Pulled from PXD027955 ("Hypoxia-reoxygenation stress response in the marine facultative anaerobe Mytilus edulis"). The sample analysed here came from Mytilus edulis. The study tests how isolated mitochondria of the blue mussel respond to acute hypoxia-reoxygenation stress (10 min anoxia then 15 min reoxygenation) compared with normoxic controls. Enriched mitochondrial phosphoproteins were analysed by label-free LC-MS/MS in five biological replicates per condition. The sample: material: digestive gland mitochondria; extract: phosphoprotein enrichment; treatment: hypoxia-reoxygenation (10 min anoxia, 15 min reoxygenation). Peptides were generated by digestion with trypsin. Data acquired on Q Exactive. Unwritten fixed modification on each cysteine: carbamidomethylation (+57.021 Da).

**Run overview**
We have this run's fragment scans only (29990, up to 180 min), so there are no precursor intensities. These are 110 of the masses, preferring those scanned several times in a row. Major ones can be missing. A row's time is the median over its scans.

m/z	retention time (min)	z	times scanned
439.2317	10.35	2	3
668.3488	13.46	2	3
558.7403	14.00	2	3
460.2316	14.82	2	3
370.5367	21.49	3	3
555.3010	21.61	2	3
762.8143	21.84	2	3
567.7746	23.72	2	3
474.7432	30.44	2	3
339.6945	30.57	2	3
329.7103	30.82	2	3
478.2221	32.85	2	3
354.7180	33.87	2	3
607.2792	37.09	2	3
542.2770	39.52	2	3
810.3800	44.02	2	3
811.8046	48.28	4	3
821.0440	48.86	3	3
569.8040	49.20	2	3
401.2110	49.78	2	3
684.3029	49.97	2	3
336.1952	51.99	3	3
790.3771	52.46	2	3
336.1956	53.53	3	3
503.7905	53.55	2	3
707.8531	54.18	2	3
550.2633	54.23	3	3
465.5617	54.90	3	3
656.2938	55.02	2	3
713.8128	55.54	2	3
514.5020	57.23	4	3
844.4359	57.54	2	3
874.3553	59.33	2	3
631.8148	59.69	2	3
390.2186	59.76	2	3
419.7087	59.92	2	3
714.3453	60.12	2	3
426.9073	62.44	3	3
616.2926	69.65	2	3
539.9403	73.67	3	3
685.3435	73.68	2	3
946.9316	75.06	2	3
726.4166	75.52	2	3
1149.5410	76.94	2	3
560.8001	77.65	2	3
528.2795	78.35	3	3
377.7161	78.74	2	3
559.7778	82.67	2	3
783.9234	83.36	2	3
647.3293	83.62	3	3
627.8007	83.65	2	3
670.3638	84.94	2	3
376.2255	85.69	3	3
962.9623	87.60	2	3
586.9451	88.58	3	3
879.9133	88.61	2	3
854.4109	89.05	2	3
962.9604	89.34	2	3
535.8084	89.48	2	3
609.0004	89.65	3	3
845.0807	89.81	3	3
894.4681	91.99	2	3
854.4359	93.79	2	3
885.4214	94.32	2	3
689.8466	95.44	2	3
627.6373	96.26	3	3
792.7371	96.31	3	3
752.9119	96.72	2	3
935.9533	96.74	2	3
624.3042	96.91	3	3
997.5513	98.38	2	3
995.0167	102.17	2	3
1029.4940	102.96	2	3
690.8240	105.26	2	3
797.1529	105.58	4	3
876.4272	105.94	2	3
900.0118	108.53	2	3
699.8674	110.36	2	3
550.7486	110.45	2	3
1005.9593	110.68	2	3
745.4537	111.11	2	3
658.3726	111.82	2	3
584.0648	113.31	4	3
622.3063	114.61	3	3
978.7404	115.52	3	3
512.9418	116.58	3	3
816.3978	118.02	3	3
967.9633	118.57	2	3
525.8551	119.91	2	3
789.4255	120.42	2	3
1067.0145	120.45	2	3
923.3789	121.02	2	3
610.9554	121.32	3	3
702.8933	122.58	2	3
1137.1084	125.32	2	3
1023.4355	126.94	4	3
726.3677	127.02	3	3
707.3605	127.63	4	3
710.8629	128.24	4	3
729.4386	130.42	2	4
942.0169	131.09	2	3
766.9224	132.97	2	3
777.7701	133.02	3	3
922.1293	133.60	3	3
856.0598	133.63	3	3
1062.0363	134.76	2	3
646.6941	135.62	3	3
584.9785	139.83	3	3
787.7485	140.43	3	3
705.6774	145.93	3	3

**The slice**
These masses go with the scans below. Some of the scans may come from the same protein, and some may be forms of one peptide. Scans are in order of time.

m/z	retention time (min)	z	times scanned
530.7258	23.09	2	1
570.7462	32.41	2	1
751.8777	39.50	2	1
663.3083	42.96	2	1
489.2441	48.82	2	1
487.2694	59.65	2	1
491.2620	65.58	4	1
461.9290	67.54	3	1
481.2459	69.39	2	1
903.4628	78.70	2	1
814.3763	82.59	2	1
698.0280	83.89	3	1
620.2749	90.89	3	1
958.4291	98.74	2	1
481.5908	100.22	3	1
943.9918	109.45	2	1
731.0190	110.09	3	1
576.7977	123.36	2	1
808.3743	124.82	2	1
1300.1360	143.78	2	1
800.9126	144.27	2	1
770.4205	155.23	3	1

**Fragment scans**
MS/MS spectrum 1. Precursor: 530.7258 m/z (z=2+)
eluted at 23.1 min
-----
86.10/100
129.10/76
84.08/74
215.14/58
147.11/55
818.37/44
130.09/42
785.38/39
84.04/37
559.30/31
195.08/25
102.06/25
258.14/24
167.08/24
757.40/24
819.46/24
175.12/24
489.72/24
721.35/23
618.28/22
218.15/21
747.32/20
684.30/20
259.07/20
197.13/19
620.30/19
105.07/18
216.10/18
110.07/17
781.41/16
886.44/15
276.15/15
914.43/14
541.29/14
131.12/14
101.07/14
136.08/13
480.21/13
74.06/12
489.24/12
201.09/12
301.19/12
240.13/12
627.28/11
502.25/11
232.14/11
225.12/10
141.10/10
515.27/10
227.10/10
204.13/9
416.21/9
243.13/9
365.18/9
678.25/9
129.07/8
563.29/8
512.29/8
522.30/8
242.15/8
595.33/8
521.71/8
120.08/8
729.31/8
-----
Matches:
  QM(ox)TGFDM(ox)AK (0.99)
Source protein: MRPS22 (MEDL_27296, A0A8S3S8V3)
Marked peaks:
  74.06 imm T
  84.04 imm Q-NH3
  84.08 imm K-NH3
  101.07 a1+
  120.08 imm F
  129.10 y1-H2O+
  130.09 y1-NH3+
  147.11 y1+
  218.15 y2+
  259.07 b2-NH3+
  301.19 y3-CH4SO+
  365.18 y3+
  416.21 y4-CH4SO+
  480.21 y4+
  620.30 y6-CH4SO+
  627.28 y5+
  678.25 b6-H2O+
  684.30 y6+
  721.35 y7-CH4SO+

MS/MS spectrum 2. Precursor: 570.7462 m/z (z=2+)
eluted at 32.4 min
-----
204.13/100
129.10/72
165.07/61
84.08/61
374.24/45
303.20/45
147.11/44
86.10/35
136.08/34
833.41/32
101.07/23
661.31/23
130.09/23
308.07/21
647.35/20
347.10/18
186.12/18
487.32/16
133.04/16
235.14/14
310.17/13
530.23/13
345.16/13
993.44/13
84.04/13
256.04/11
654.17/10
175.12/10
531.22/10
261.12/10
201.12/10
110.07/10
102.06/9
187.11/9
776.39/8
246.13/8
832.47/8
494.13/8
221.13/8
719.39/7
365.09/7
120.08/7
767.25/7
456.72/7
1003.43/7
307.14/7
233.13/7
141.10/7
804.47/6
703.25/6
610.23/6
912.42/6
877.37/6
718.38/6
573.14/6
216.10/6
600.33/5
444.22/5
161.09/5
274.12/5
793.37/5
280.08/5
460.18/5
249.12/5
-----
Matches:
  M(ox)CGECIAVGK (0.99)
Source protein: Integrin beta (MEDL_31186, A0A8S3SKP9)
Marked peaks:
  84.04 imm E-H2O
  84.08 imm K-NH3
  86.10 imm L/I
  102.06 imm E
  129.10 y1-H2O+
  130.09 y1-NH3+
  133.04 imm C(cam)
  147.11 y1+
  186.12 y2-H2O+
  187.11 y2-NH3+
  204.13 y2+
  246.13 int. CI-CO
  274.12 int. CI
  280.08 a2+
  303.20 y3+
  308.07 b2+
  345.16 int. CIA
  347.10 int. CGE
  365.09 b3+
  374.24 y4+
  444.22 int. CIAV
  460.18 int. GECI
  487.32 y5+
  494.13 b4+
  647.35 y6+
  654.17 b5+
  703.25 b6-CH4SO+
  767.25 b6+
  776.39 y7+
  833.41 y8+
  993.44 y9+

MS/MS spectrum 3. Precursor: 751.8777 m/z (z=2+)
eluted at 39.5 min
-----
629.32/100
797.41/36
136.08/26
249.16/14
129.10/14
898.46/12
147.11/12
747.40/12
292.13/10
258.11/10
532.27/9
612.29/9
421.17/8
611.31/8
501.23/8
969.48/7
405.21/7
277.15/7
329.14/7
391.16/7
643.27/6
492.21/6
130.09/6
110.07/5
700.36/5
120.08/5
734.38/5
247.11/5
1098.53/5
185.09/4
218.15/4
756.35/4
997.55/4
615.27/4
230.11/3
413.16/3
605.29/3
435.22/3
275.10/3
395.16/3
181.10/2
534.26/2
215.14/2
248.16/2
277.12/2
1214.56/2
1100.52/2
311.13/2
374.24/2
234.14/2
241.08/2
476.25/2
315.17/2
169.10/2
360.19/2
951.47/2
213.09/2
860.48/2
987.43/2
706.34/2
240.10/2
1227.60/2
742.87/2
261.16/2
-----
Matches:
  IYQEATPAPPSNSK (0.99)
Source protein: SPAG9 (MEDL_18120, A0A8S3R385)
Marked peaks:
  129.10 y1-H2O+
  130.09 y1-NH3+
  136.08 imm Y
  147.11 y1+
  169.10 int. PA
  185.09 int. PS
  230.11 int. QE-CO
  234.14 y2+
  240.10 int. QE-H2O
  249.16 a2+
  258.11 int. QE
  277.15 b2+
  292.13 int. YQ
  311.13 int. QEA-H2O
  329.14 int. QEA
  405.21 b3+
  421.17 int. YQE
  435.22 y4+
  476.25 y10-H2O++
  492.21 int. YQEA
  532.27 y5+
  534.26 b4+
  605.29 b5+
  611.31 y6-H2O+
  612.29 y6-NH3+
  629.32 y6+
  700.36 y7+
  706.34 b6+
  742.87 precursor-H2O++
  797.41 y8+
  898.46 y9+
  1098.53 y11+

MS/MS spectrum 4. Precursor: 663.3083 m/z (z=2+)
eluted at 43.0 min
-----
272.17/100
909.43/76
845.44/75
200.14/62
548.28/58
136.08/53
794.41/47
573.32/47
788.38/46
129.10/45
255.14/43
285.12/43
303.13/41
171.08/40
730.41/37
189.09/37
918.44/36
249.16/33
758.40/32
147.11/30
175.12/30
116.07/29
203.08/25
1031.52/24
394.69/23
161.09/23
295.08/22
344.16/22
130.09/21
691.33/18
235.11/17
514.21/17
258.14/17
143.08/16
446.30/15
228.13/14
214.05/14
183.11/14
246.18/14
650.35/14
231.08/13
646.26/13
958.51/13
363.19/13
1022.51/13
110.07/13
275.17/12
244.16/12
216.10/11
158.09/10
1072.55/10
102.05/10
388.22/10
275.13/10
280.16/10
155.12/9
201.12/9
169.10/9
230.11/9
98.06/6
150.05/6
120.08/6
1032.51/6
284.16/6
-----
Matches: none found
Seems to contain ions of: STNIDGSGM(ox)SIVK, charge 2, m/z 662.82; its peaks: y1+ 147.11, b2+ 189.09, y2+ 246.18, b3+ 303.13, y4+ 446.30, y6+ 650.35, y8+ 794.41, y9+ 909.43

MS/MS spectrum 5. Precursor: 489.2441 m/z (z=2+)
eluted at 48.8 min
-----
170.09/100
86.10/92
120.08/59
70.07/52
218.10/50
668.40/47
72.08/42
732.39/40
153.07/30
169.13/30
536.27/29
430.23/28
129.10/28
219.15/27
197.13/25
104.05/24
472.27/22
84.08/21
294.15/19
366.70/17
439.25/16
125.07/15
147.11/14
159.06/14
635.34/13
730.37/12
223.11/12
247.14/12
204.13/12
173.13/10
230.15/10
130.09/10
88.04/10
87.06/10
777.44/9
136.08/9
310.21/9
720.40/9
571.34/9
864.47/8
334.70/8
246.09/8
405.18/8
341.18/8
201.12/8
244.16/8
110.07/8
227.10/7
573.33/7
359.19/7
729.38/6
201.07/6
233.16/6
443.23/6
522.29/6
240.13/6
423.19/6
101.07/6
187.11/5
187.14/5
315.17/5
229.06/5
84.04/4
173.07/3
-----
Matches:
  NMPVLEM(ox)K (0.99)
Source protein: Cytochrome c oxidase subunit 1 (COI, P41774)
Marked peaks:
  70.07 imm P
  72.08 imm V
  84.04 imm E-H2O
  84.08 imm K-NH3
  86.10 imm L/I
  87.06 a1+
  104.05 imm M
  129.10 y1-H2O+
  130.09 y1-NH3+
  147.11 y1+
  218.10 a2+
  229.06 b2-NH3+
  230.15 y2-CH4SO+
  246.09 b2+
  294.15 y2+
  310.21 int. PVL
  334.70 y6-CH4SO++
  359.19 y3-CH4SO+
  366.70 y6++
  405.18 y3-H2O+
  423.19 y3+
  439.25 int. PVLE
  472.27 y4-CH4SO+
  536.27 y4+
  571.34 y5-CH4SO+
  635.34 y5+
  668.40 y6-CH4SO+
  732.39 y6+

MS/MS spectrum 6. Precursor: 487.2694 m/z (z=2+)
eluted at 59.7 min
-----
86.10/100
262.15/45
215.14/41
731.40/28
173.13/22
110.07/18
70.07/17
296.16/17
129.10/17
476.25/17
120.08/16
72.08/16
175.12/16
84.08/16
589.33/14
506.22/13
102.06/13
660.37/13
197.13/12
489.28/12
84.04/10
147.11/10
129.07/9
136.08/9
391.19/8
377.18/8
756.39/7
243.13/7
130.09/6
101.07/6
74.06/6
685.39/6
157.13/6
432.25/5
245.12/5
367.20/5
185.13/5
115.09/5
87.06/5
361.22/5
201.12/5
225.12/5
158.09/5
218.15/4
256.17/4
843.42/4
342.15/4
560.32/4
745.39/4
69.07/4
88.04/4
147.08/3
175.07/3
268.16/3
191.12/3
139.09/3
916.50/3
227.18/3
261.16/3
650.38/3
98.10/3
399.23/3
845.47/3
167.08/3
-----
Matches:
  EIAAIVDSR (0.99)
Source protein: TSPAN18 (MEDL_21628, A0A8S3RHJ7)
Marked peaks:
  72.08 imm V
  84.04 imm E-H2O
  86.10 imm L/I
  88.04 imm D
  102.06 a1+
  157.13 int. IA-CO
  158.09 y1-NH3+
  175.12 y1+
  185.13 int. IA
  215.14 a2+
  225.12 b2-H2O+
  243.13 b2+
  245.12 y2-NH3+
  256.17 int. IAA
  262.15 y2+
  296.16 b3-H2O+
  367.20 b4-H2O+
  377.18 y3+
  476.25 y4+
  589.33 y5+
  660.37 y6+
  731.40 y7+
Likely also present: IRELEDSLDSER, charge 3, m/z 487.91; its peaks: y3+ 391.19, b3+ 399.23, y4+ 506.22, b6+ 756.39, b7+ 843.42

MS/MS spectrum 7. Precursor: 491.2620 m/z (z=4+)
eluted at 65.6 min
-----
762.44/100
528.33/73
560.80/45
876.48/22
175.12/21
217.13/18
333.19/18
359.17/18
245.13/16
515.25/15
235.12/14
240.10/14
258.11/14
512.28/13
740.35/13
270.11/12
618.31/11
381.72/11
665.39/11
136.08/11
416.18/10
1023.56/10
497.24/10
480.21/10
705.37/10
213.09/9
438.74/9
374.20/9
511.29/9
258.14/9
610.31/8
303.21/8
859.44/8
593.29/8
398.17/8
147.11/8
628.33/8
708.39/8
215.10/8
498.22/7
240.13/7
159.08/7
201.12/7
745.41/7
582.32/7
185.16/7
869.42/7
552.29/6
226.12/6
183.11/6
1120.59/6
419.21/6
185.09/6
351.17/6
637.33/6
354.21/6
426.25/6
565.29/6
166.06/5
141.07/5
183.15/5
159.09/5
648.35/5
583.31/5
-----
Matches:
  GTEQVIVDPFNPHPQKR (0.99)
Source protein: E3 ubiquitin-protein ligase CBL (MEDL_9530, A0A8S3QJ78)
Marked peaks:
  141.07 b2-H2O+
  159.08 b2+
  175.12 y1+
  185.09 int. DP-CO
  213.09 int. DP
  215.10 int. VD
  217.13 int. PF-CO
  226.12 int. PQ
  235.12 int. PH
  240.10 int. EQ-H2O
  245.13 int. PF
  258.11 int. EQ
  270.11 b3-H2O+
  303.21 y2+
  333.19 y5++
  354.21 int. PQK
  359.17 int. PFN
  374.20 y9+++
  381.72 y6++
  398.17 b4-H2O+
  416.18 b4+
  438.74 y7++
  497.24 b5-H2O+
  498.22 b5-NH3+
  511.29 y4-NH3+
  512.28 y8++
  515.25 b5+
  528.33 y4+
  552.29 y9-NH3++
  560.80 y9++
  610.31 b6-H2O+
  618.31 y10++
  628.33 b6+
  648.35 y5-NH3+
  745.41 y6-NH3+
  762.44 y6+
  859.44 y7-NH3+
  876.48 y7+
  1023.56 y8+
  1120.59 y9+

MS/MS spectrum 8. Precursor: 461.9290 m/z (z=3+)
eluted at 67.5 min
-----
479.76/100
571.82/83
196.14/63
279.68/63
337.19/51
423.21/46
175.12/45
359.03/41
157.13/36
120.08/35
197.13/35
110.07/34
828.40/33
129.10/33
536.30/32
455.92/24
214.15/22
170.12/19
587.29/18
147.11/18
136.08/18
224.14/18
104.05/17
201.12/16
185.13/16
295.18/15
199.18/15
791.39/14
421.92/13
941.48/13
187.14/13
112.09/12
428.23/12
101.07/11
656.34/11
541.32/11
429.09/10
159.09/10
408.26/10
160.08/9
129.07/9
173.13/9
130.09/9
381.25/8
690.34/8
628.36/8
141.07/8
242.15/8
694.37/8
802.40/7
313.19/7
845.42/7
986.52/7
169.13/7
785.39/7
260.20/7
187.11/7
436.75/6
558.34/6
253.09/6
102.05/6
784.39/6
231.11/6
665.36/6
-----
Matches:
  QLAIIGDDINRR (0.99)
Source protein: BAK (MEDL_66489, A0A8S3VCB8)
Marked peaks:
  101.07 a1+
  112.09 imm R-NH3
  157.13 int. LA-CO
  175.12 y1+
  185.13 int. LA
  214.15 a2+
  224.14 b2-H2O+
  242.15 b2+
  279.68 y4++
  295.18 b3-H2O+
  313.19 b3+
  337.19 y5++
  408.26 b4-H2O+
  423.21 y7++
  428.23 y3-NH3+
  455.92 precursor-H2O+++
  479.76 y8++
  536.30 y9++
  541.32 y4-NH3+
  558.34 y4+
  571.82 y10++
  628.36 y11++
  656.34 y5-NH3+
  694.37 b7-NH3+
  828.40 y7-NH3+
  845.42 y7+
  941.48 y8-NH3+

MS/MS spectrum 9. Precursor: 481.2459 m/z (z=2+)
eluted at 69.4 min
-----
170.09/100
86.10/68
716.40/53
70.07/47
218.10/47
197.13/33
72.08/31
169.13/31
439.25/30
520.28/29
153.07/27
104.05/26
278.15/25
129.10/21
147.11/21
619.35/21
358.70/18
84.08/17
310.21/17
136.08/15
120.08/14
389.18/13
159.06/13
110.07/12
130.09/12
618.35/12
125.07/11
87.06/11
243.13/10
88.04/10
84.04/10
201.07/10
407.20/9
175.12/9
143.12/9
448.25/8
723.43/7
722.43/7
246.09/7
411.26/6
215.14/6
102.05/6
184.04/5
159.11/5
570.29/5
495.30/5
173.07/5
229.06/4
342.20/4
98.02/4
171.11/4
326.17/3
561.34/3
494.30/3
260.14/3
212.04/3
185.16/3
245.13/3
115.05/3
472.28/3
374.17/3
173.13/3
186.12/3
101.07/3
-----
Against scan 5, this peptide measures about 16.00 Da lighter. Recurring here: that scan's b2+ and y1+. Shifted by that mass: that scan's y2+ to 278.15, y3+ to 407.20, y4+ to 520.28, y5+ to 619.35, y6+ to 716.40.
Matches:
  NMPVLEMK (0.99)
Source protein: Cytochrome c oxidase subunit 1 (COI, P41774)
Marked peaks:
  70.07 imm P
  72.08 imm V
  84.04 imm E-H2O
  84.08 imm K-NH3
  86.10 imm L/I
  87.06 a1+
  102.05 imm E
  104.05 imm M
  129.10 y1-H2O+
  130.09 y1-NH3+
  147.11 y1+
  169.13 int. PV-CO
  197.13 int. PV
  215.14 int. LE-CO
  218.10 a2+
  229.06 b2-NH3+
  243.13 int. LE
  246.09 b2+
  260.14 y2-H2O+
  278.15 y2+
  310.21 int. PVL
  342.20 int. VLE
  358.70 y6++
  374.17 int. LEM
  389.18 y3-H2O+
  407.20 y3+
  439.25 int. PVLE
  520.28 y4+
  570.29 int. PVLEM
  619.35 y5+
  716.40 y6+

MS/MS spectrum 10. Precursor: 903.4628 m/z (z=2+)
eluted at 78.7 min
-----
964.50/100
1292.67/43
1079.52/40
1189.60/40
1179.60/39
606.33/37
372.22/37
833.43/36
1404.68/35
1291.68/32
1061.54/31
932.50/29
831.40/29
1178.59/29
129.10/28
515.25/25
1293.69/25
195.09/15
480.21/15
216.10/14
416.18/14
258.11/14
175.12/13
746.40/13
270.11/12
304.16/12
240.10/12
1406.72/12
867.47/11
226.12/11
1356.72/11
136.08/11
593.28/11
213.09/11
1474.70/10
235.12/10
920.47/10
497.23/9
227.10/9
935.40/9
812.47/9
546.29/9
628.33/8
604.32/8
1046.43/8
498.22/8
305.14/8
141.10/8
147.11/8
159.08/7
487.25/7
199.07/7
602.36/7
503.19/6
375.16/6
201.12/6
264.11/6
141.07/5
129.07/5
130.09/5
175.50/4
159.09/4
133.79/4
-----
Relative to scan 7, the neutral mass is about 156.11 Da lighter. The peaks in common include that scan's b2+, b4+, b5+ and b6+. Moved by the same mass: that scan's y4+ to 372.22 (y3+ here), y6+ to 606.33 (y5+ here), y9+ to 964.50 (y8+ here).
Matches:
  GTEQVIVDPFNPHPQK (0.99)
Source protein: E3 ubiquitin-protein ligase CBL (MEDL_9530, A0A8S3QJ78)
Marked peaks:
  129.10 y1-H2O+
  130.09 y1-NH3+
  141.07 b2-H2O+
  147.11 y1+
  159.08 b2+
  270.11 b3-H2O+
  372.22 y3+
  416.18 b4+
  487.25 a5+
  497.23 b5-H2O+
  498.22 b5-NH3+
  515.25 b5+
  593.28 int. PFNPH
  606.33 y5+
  628.33 b6+
  964.50 y8+
  1079.52 y9+
  1178.59 y10+
  1179.60 y10+ 13C
  1291.68 y11+

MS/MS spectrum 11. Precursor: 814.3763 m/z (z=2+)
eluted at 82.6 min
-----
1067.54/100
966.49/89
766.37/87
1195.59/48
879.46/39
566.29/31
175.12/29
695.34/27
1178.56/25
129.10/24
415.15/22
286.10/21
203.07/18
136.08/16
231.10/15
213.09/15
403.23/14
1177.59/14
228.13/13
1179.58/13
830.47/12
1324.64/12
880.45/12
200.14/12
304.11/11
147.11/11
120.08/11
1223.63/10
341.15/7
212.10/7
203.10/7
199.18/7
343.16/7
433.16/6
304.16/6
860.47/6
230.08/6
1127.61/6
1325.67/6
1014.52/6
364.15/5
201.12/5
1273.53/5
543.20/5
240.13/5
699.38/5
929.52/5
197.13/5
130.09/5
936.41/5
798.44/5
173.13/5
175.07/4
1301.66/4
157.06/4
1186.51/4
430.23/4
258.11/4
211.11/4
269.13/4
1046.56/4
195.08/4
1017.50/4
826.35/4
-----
Matches: none found

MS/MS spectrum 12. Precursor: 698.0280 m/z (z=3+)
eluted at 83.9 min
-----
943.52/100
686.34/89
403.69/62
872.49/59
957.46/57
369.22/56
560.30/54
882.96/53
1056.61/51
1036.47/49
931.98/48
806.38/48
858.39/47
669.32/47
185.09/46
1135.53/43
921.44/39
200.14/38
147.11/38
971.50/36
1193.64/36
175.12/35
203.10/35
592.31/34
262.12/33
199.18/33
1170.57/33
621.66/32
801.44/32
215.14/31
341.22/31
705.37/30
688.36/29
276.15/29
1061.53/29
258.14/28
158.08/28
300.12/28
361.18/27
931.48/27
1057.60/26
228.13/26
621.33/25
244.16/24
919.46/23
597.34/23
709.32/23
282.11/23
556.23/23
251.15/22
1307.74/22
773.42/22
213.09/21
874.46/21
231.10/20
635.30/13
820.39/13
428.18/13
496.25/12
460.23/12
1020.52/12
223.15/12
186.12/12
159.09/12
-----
Matches:
  ETPSDQQLHLAALQGNLEK (0.99)
Source protein: Ankyrin repeat domain-containing protein 29 (MEDL_59007, A0A8S3UN14)
Marked peaks:
  147.11 y1+
  203.10 a2+
  213.09 b2-H2O+
  231.10 b2+
  258.14 y2-H2O+
  276.15 y2+
  282.11 int. PSD-H2O
  300.12 int. PSD
  428.18 int. PSDQ
  556.23 int. PSDQQ
  560.30 y5+
  597.34 y11++
  621.33 y17+++
  621.66 y17+++ 13C
  669.32 int. PSDQQL
  688.36 y6+
  773.42 y14-NH3++
  801.44 y7+
  872.49 y8+
  874.46 y16-NH3++
  882.96 y16++
  931.48 y17++
  931.98 y17++ 13C
  943.52 y9+
  1036.47 b9+
  1056.61 y10+
  1193.64 y11+

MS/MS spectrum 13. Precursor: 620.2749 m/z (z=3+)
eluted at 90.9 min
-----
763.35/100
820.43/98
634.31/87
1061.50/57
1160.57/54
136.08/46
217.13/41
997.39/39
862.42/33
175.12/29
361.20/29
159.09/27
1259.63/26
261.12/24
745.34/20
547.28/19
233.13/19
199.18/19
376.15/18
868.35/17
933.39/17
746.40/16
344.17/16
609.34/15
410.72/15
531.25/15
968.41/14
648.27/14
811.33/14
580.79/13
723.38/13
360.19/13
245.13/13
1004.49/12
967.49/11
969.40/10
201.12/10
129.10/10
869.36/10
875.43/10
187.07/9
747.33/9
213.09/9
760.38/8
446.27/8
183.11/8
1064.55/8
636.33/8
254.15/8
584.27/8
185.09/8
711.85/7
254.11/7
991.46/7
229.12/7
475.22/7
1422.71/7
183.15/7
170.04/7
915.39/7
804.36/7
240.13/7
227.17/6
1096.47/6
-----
Matches:
  KEEM(ox)GGYGEVESWWR (0.99)
Source protein: Cytochrome c oxidase subunit 1 (COI, P41774)
Marked peaks:
  136.08 imm Y
  159.09 imm W
  175.12 y1+
  185.09 b3-H2O++
  187.07 int. GE
  201.12 int. EV-CO
  229.12 int. EV
  240.13 b2-H2O+
  344.17 y2-NH3+
  361.20 y2+
  547.28 y3+
  584.27 b6-CH4SO+
  634.31 y4+
  648.27 b6+
  745.34 y5-H2O+
  747.33 b7-CH4SO+
  763.35 y5+
  811.33 b7+
  862.42 y6+
  868.35 b8+
  933.39 b9-CH4SO+
  969.40 a9+
  991.46 y7+
  997.39 b9+
  1096.47 b10+
Likely also present: ILDPYVVGEEHYTVAR, charge 3, m/z 620.99; its peaks: b2+ 227.17, y4+ 446.27, y5+ 609.34, y6+ 746.40, y7+ 875.43, y9+ 1061.50, y10+ 1160.57, y11+ 1259.63

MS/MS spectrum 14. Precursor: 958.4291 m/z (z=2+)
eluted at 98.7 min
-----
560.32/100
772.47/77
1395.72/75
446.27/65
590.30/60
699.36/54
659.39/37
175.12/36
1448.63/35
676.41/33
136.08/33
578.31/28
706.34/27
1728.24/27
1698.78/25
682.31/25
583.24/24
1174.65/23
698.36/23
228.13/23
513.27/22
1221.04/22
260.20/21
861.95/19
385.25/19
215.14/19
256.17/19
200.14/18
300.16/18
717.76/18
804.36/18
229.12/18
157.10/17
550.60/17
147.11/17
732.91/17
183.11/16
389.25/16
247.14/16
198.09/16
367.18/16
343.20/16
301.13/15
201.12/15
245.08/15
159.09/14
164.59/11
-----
Matches: unidentified

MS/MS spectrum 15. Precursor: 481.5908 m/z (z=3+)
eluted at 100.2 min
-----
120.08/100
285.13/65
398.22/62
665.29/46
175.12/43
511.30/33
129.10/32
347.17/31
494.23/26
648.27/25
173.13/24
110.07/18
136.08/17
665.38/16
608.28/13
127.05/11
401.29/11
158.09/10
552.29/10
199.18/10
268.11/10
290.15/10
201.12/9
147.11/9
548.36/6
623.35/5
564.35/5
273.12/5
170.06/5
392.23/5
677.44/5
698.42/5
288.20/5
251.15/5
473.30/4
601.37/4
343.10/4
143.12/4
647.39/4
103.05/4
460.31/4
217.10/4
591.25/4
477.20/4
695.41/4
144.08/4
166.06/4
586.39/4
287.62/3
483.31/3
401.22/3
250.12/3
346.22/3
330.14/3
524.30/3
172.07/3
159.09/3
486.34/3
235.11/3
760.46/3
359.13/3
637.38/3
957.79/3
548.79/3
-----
Matches:
  FHILPGIGNFGDR (0.99)
Source protein: Uridine kinase (MEDL_8648, A0A8S3Q9B0)
Marked peaks:
  110.07 imm H
  120.08 imm F
  158.09 y1-NH3+
  172.07 int. GN
  175.12 y1+
  251.15 int. HI
  273.12 y2-NH3+
  285.13 b2+
  290.15 y2+
  330.14 y3-NH3+
  347.17 y3+
  398.22 b3+
  477.20 y4-NH3+
  494.23 y4+
  511.30 b4+
  548.79 b10++
  591.25 y5-NH3+
  608.28 y5+
  637.38 a6+
  648.27 y6-NH3+
  665.38 b6+

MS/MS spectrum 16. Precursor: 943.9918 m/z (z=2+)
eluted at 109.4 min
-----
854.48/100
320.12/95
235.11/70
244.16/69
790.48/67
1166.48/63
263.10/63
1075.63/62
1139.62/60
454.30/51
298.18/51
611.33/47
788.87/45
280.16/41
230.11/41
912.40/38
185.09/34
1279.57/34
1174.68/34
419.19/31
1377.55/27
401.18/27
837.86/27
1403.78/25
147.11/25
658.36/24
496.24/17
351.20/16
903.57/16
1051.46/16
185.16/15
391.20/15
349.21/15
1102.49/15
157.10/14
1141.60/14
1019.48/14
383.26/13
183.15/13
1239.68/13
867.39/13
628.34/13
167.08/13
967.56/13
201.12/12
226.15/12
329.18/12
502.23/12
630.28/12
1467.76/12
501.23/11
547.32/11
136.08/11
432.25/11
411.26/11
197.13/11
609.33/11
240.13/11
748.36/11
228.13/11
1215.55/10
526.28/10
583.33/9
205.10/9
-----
Matches: no confident match

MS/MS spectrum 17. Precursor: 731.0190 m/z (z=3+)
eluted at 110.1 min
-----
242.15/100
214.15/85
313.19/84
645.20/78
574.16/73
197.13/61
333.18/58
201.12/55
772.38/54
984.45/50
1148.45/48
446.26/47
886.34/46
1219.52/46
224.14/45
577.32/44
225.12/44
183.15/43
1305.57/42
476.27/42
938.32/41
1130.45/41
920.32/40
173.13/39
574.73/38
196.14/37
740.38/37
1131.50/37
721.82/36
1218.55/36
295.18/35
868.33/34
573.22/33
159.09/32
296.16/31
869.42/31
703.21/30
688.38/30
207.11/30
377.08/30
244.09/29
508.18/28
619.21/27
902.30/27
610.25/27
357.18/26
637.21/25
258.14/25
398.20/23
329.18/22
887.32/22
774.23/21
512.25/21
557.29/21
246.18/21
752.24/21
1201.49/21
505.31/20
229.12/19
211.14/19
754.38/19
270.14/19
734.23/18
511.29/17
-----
Matches: no peptide assigned

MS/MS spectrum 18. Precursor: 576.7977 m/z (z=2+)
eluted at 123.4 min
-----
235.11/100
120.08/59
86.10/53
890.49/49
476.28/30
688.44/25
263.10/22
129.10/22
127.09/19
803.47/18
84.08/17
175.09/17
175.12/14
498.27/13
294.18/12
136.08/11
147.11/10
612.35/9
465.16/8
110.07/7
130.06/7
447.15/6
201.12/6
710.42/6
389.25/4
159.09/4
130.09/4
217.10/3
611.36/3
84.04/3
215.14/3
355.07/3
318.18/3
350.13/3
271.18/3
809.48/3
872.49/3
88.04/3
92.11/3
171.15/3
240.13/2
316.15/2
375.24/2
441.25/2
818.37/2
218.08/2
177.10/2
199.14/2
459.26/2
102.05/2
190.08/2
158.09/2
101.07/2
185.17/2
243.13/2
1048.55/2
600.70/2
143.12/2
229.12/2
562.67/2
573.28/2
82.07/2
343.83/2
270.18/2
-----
Matches:
  DFSDIVSTLR (0.99)
Source protein: NFKBIA (MEDL_48161, A0A8S3TPI3)
Marked peaks:
  86.10 imm L/I
  88.04 a1+
  120.08 imm F
  158.09 y1-NH3+
  175.12 y1+
  201.12 int. DI-CO
  215.14 int. TL
  229.12 int. DI
  235.11 a2+
  263.10 b2+
  271.18 y2-NH3+
  316.15 int. SDI
  350.13 b3+
  389.25 y3+
  447.15 b4-H2O+
  459.26 y4-NH3+
  465.16 b4+
  476.28 y4+
  688.44 y6+
  803.47 y7+
  872.49 y8-H2O+
  890.49 y8+

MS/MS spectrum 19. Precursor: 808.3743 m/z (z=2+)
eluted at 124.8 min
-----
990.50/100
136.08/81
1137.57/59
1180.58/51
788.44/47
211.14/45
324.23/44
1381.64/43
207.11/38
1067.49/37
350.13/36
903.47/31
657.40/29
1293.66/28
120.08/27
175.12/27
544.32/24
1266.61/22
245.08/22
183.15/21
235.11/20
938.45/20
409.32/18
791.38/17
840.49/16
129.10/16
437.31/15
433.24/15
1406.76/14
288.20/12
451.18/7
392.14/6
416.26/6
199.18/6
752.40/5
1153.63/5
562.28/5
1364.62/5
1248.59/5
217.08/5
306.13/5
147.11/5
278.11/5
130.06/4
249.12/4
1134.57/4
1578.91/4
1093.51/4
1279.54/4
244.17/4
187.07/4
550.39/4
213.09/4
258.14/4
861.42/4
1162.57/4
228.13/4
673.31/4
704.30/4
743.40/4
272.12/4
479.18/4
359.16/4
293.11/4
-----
Matches:
  YADEFSDMIQQLR (0.99)
Source protein: BAK (MEDL_66489, A0A8S3VCB8)
Marked peaks:
  120.08 imm F
  136.08 imm Y
  175.12 y1+
  187.07 int. AD
  207.11 a2+
  217.08 int. DE-CO
  235.11 b2+
  245.08 int. DE
  288.20 y2+
  350.13 b3+
  392.14 int. DEF
  416.26 y3+
  451.18 a4+
  479.18 b4+
  544.32 y4+
  657.40 y5+
  788.44 y6+
  903.47 y7+
  990.50 y8+
  1137.57 y9+
  1248.59 y10-H2O+
  1266.61 y10+
  1364.62 y11-NH3+
  1381.64 y11+
Likely also present: LPLIIEFTQESAQK, charge 2, m/z 808.95; its peaks: y1+ 147.11, b2+ 211.14, b3+ 324.23, y4+ 433.24, b4+ 437.31, b5+ 550.39, y5+ 562.28, y7+ 791.38, y8+ 938.45, y9+ 1067.49, y10+ 1180.58, y11+ 1293.66

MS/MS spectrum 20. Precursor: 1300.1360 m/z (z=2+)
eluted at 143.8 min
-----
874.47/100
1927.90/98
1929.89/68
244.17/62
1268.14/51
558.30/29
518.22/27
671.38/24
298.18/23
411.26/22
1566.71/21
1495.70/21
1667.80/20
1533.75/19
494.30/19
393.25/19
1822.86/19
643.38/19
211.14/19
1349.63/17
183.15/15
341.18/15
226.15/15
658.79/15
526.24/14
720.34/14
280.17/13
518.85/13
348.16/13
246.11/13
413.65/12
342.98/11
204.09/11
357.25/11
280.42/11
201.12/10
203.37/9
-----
Matches:
  LPLSLM(ox)PYTAFTDEEPFSADLPK isolated at M+1 (0.90)
Source protein: REPS (MEDL_37880, A0A8S3ST51)
Marked peaks:
  183.15 a2+
  201.12 int. LS
  211.14 b2+
  226.15 y2-H2O+
  244.17 y2+
  280.17 int. PLS-H2O
  298.18 int. PLS
  348.16 int. SLM(ox)
  357.25 y3+
  393.25 b4-H2O+
  411.26 b4+
  518.22 int. PFSAD
  558.30 int. PLSLM(ox)
  643.38 a6+
  671.38 b6+
  874.47 y8+
  1495.70 y13+
  1566.71 y14+
  1667.80 y15+
  1927.90 y17+

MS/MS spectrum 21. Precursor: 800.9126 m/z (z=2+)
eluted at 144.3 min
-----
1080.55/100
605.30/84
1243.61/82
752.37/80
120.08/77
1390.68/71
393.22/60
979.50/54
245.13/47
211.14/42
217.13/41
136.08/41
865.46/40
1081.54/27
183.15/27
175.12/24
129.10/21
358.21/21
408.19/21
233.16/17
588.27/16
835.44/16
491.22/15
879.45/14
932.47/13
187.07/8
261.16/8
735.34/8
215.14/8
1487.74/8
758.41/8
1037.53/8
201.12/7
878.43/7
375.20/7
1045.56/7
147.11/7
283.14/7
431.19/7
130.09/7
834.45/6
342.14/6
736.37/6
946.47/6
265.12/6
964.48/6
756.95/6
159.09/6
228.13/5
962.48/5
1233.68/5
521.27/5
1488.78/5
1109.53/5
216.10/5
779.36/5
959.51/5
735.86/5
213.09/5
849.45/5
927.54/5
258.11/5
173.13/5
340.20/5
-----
Matches:
  LPFYTNLFPDAFR (0.99)
Source protein: E3 ubiquitin-protein ligase MARCHF5 (MEDL_59916, A0A8S3UPK2)
Marked peaks:
  120.08 imm F
  136.08 imm Y
  175.12 y1+
  183.15 a2+
  187.07 int. DA
  211.14 b2+
  213.09 int. PD
  216.10 int. TN
  217.13 int. PF-CO
  228.13 int. NL
  233.16 int. LF-CO
  245.13 int. PF
  261.16 int. LF
  265.12 int. YT
  340.20 b3-H2O+
  358.21 b3+
  375.20 int. NLF
  393.22 y3+
  408.19 int. PFY
  491.22 y4-NH3+
  521.27 b4+
  588.27 y5-NH3+
  605.30 y5+
  735.34 y6-NH3+
  735.86 y12-NH3++
  736.37 b6+
  752.37 y6+
  849.45 b7+
  865.46 y7+
  979.50 y8+
  1080.55 y9+
  1243.61 y10+
  1390.68 y11+
  1487.74 y12+

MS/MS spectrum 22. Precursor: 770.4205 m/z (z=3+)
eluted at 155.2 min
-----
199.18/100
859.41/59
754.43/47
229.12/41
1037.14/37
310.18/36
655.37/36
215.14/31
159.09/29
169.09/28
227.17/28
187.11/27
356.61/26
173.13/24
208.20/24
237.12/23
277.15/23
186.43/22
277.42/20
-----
Matches:
  IIEALDVPWVSLLSLDSFYK isolated at M+1 (0.90)
Source protein: Uridine kinase (MEDL_8648, A0A8S3Q9B0)
Marked peaks:
  159.09 imm W
  187.11 int. VS
  199.18 a2+
  227.17 b2+
  229.12 int. LD
  310.18 y2+
  655.37 b6+
  754.43 b7+
  859.41 y7+

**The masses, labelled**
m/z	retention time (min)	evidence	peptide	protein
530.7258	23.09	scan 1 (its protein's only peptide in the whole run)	QM(ox)TGFDM(ox)AK	MRPS22 (A0A8S3S8V3) (rests on one peptide)
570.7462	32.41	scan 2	M(ox)CGECIAVGK	Integrin beta (A0A8S3SKP9)
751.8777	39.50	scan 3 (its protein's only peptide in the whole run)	IYQEATPAPPSNSK	SPAG9 (A0A8S3R385) (rests on one peptide)
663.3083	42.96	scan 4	unassigned	-
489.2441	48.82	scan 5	NMPVLEM(ox)K	COI
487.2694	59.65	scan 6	EIAAIVDSR	TSPAN18 (A0A8S3RHJ7)
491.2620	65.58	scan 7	GTEQVIVDPFNPHPQKR	E3 ubiquitin-protein ligase CBL (A0A8S3QJ78)
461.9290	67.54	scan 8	QLAIIGDDINRR	BAK (A0A8S3VCB8)
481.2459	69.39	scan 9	NMPVLEMK	COI
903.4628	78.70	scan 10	GTEQVIVDPFNPHPQK	E3 ubiquitin-protein ligase CBL (A0A8S3QJ78)
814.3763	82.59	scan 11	unassigned	-
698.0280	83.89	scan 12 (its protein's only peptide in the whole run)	ETPSDQQLHLAALQGNLEK	Ankyrin repeat domain-containing protein 29 (A0A8S3UN14) (rests on one peptide)
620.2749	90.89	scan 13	KEEM(ox)GGYGEVESWWR	COI
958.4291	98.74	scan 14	unassigned	-
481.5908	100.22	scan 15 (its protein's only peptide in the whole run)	FHILPGIGNFGDR	Uridine kinase (A0A8S3Q9B0) (rests on one peptide)
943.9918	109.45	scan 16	unassigned	-
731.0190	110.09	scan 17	unassigned	-
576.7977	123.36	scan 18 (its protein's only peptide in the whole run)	DFSDIVSTLR	NFKBIA (A0A8S3TPI3) (rests on one peptide)
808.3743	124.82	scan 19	YADEFSDMIQQLR	BAK (A0A8S3VCB8)
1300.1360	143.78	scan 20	LPLSLM(ox)PYTAFTDEEPFSADLPK isolated at M+1	REPS (A0A8S3ST51)
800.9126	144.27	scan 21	LPFYTNLFPDAFR	E3 ubiquitin-protein ligase MARCHF5 (A0A8S3UPK2)
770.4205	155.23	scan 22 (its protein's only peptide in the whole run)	IIEALDVPWVSLLSLDSFYK isolated at M+1	Uridine kinase (A0A8S3Q9B0) (rests on one peptide)

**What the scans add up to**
- Scans 5, 9 and 13: 2 peptides of Cytochrome c oxidase subunit 1 (COI, P41774). These scans cover residues 7-21 and 188-195 of its 551 residues.
- Scans 7 and 10: 2 peptides of E3 ubiquitin-protein ligase CBL (MEDL_9530, A0A8S3QJ78). These scans cover residues 209-225 of its 528 residues.
- Scans 8 and 19: 2 peptides of BAK (MEDL_66489, A0A8S3VCB8). These scans cover residues 91-115 of its 228 residues.
- Scans 15 and 22: 2 peptides of Uridine kinase (MEDL_8648, A0A8S3Q9B0). These scans cover residues 123-142 and 522-534 of its 567 residues.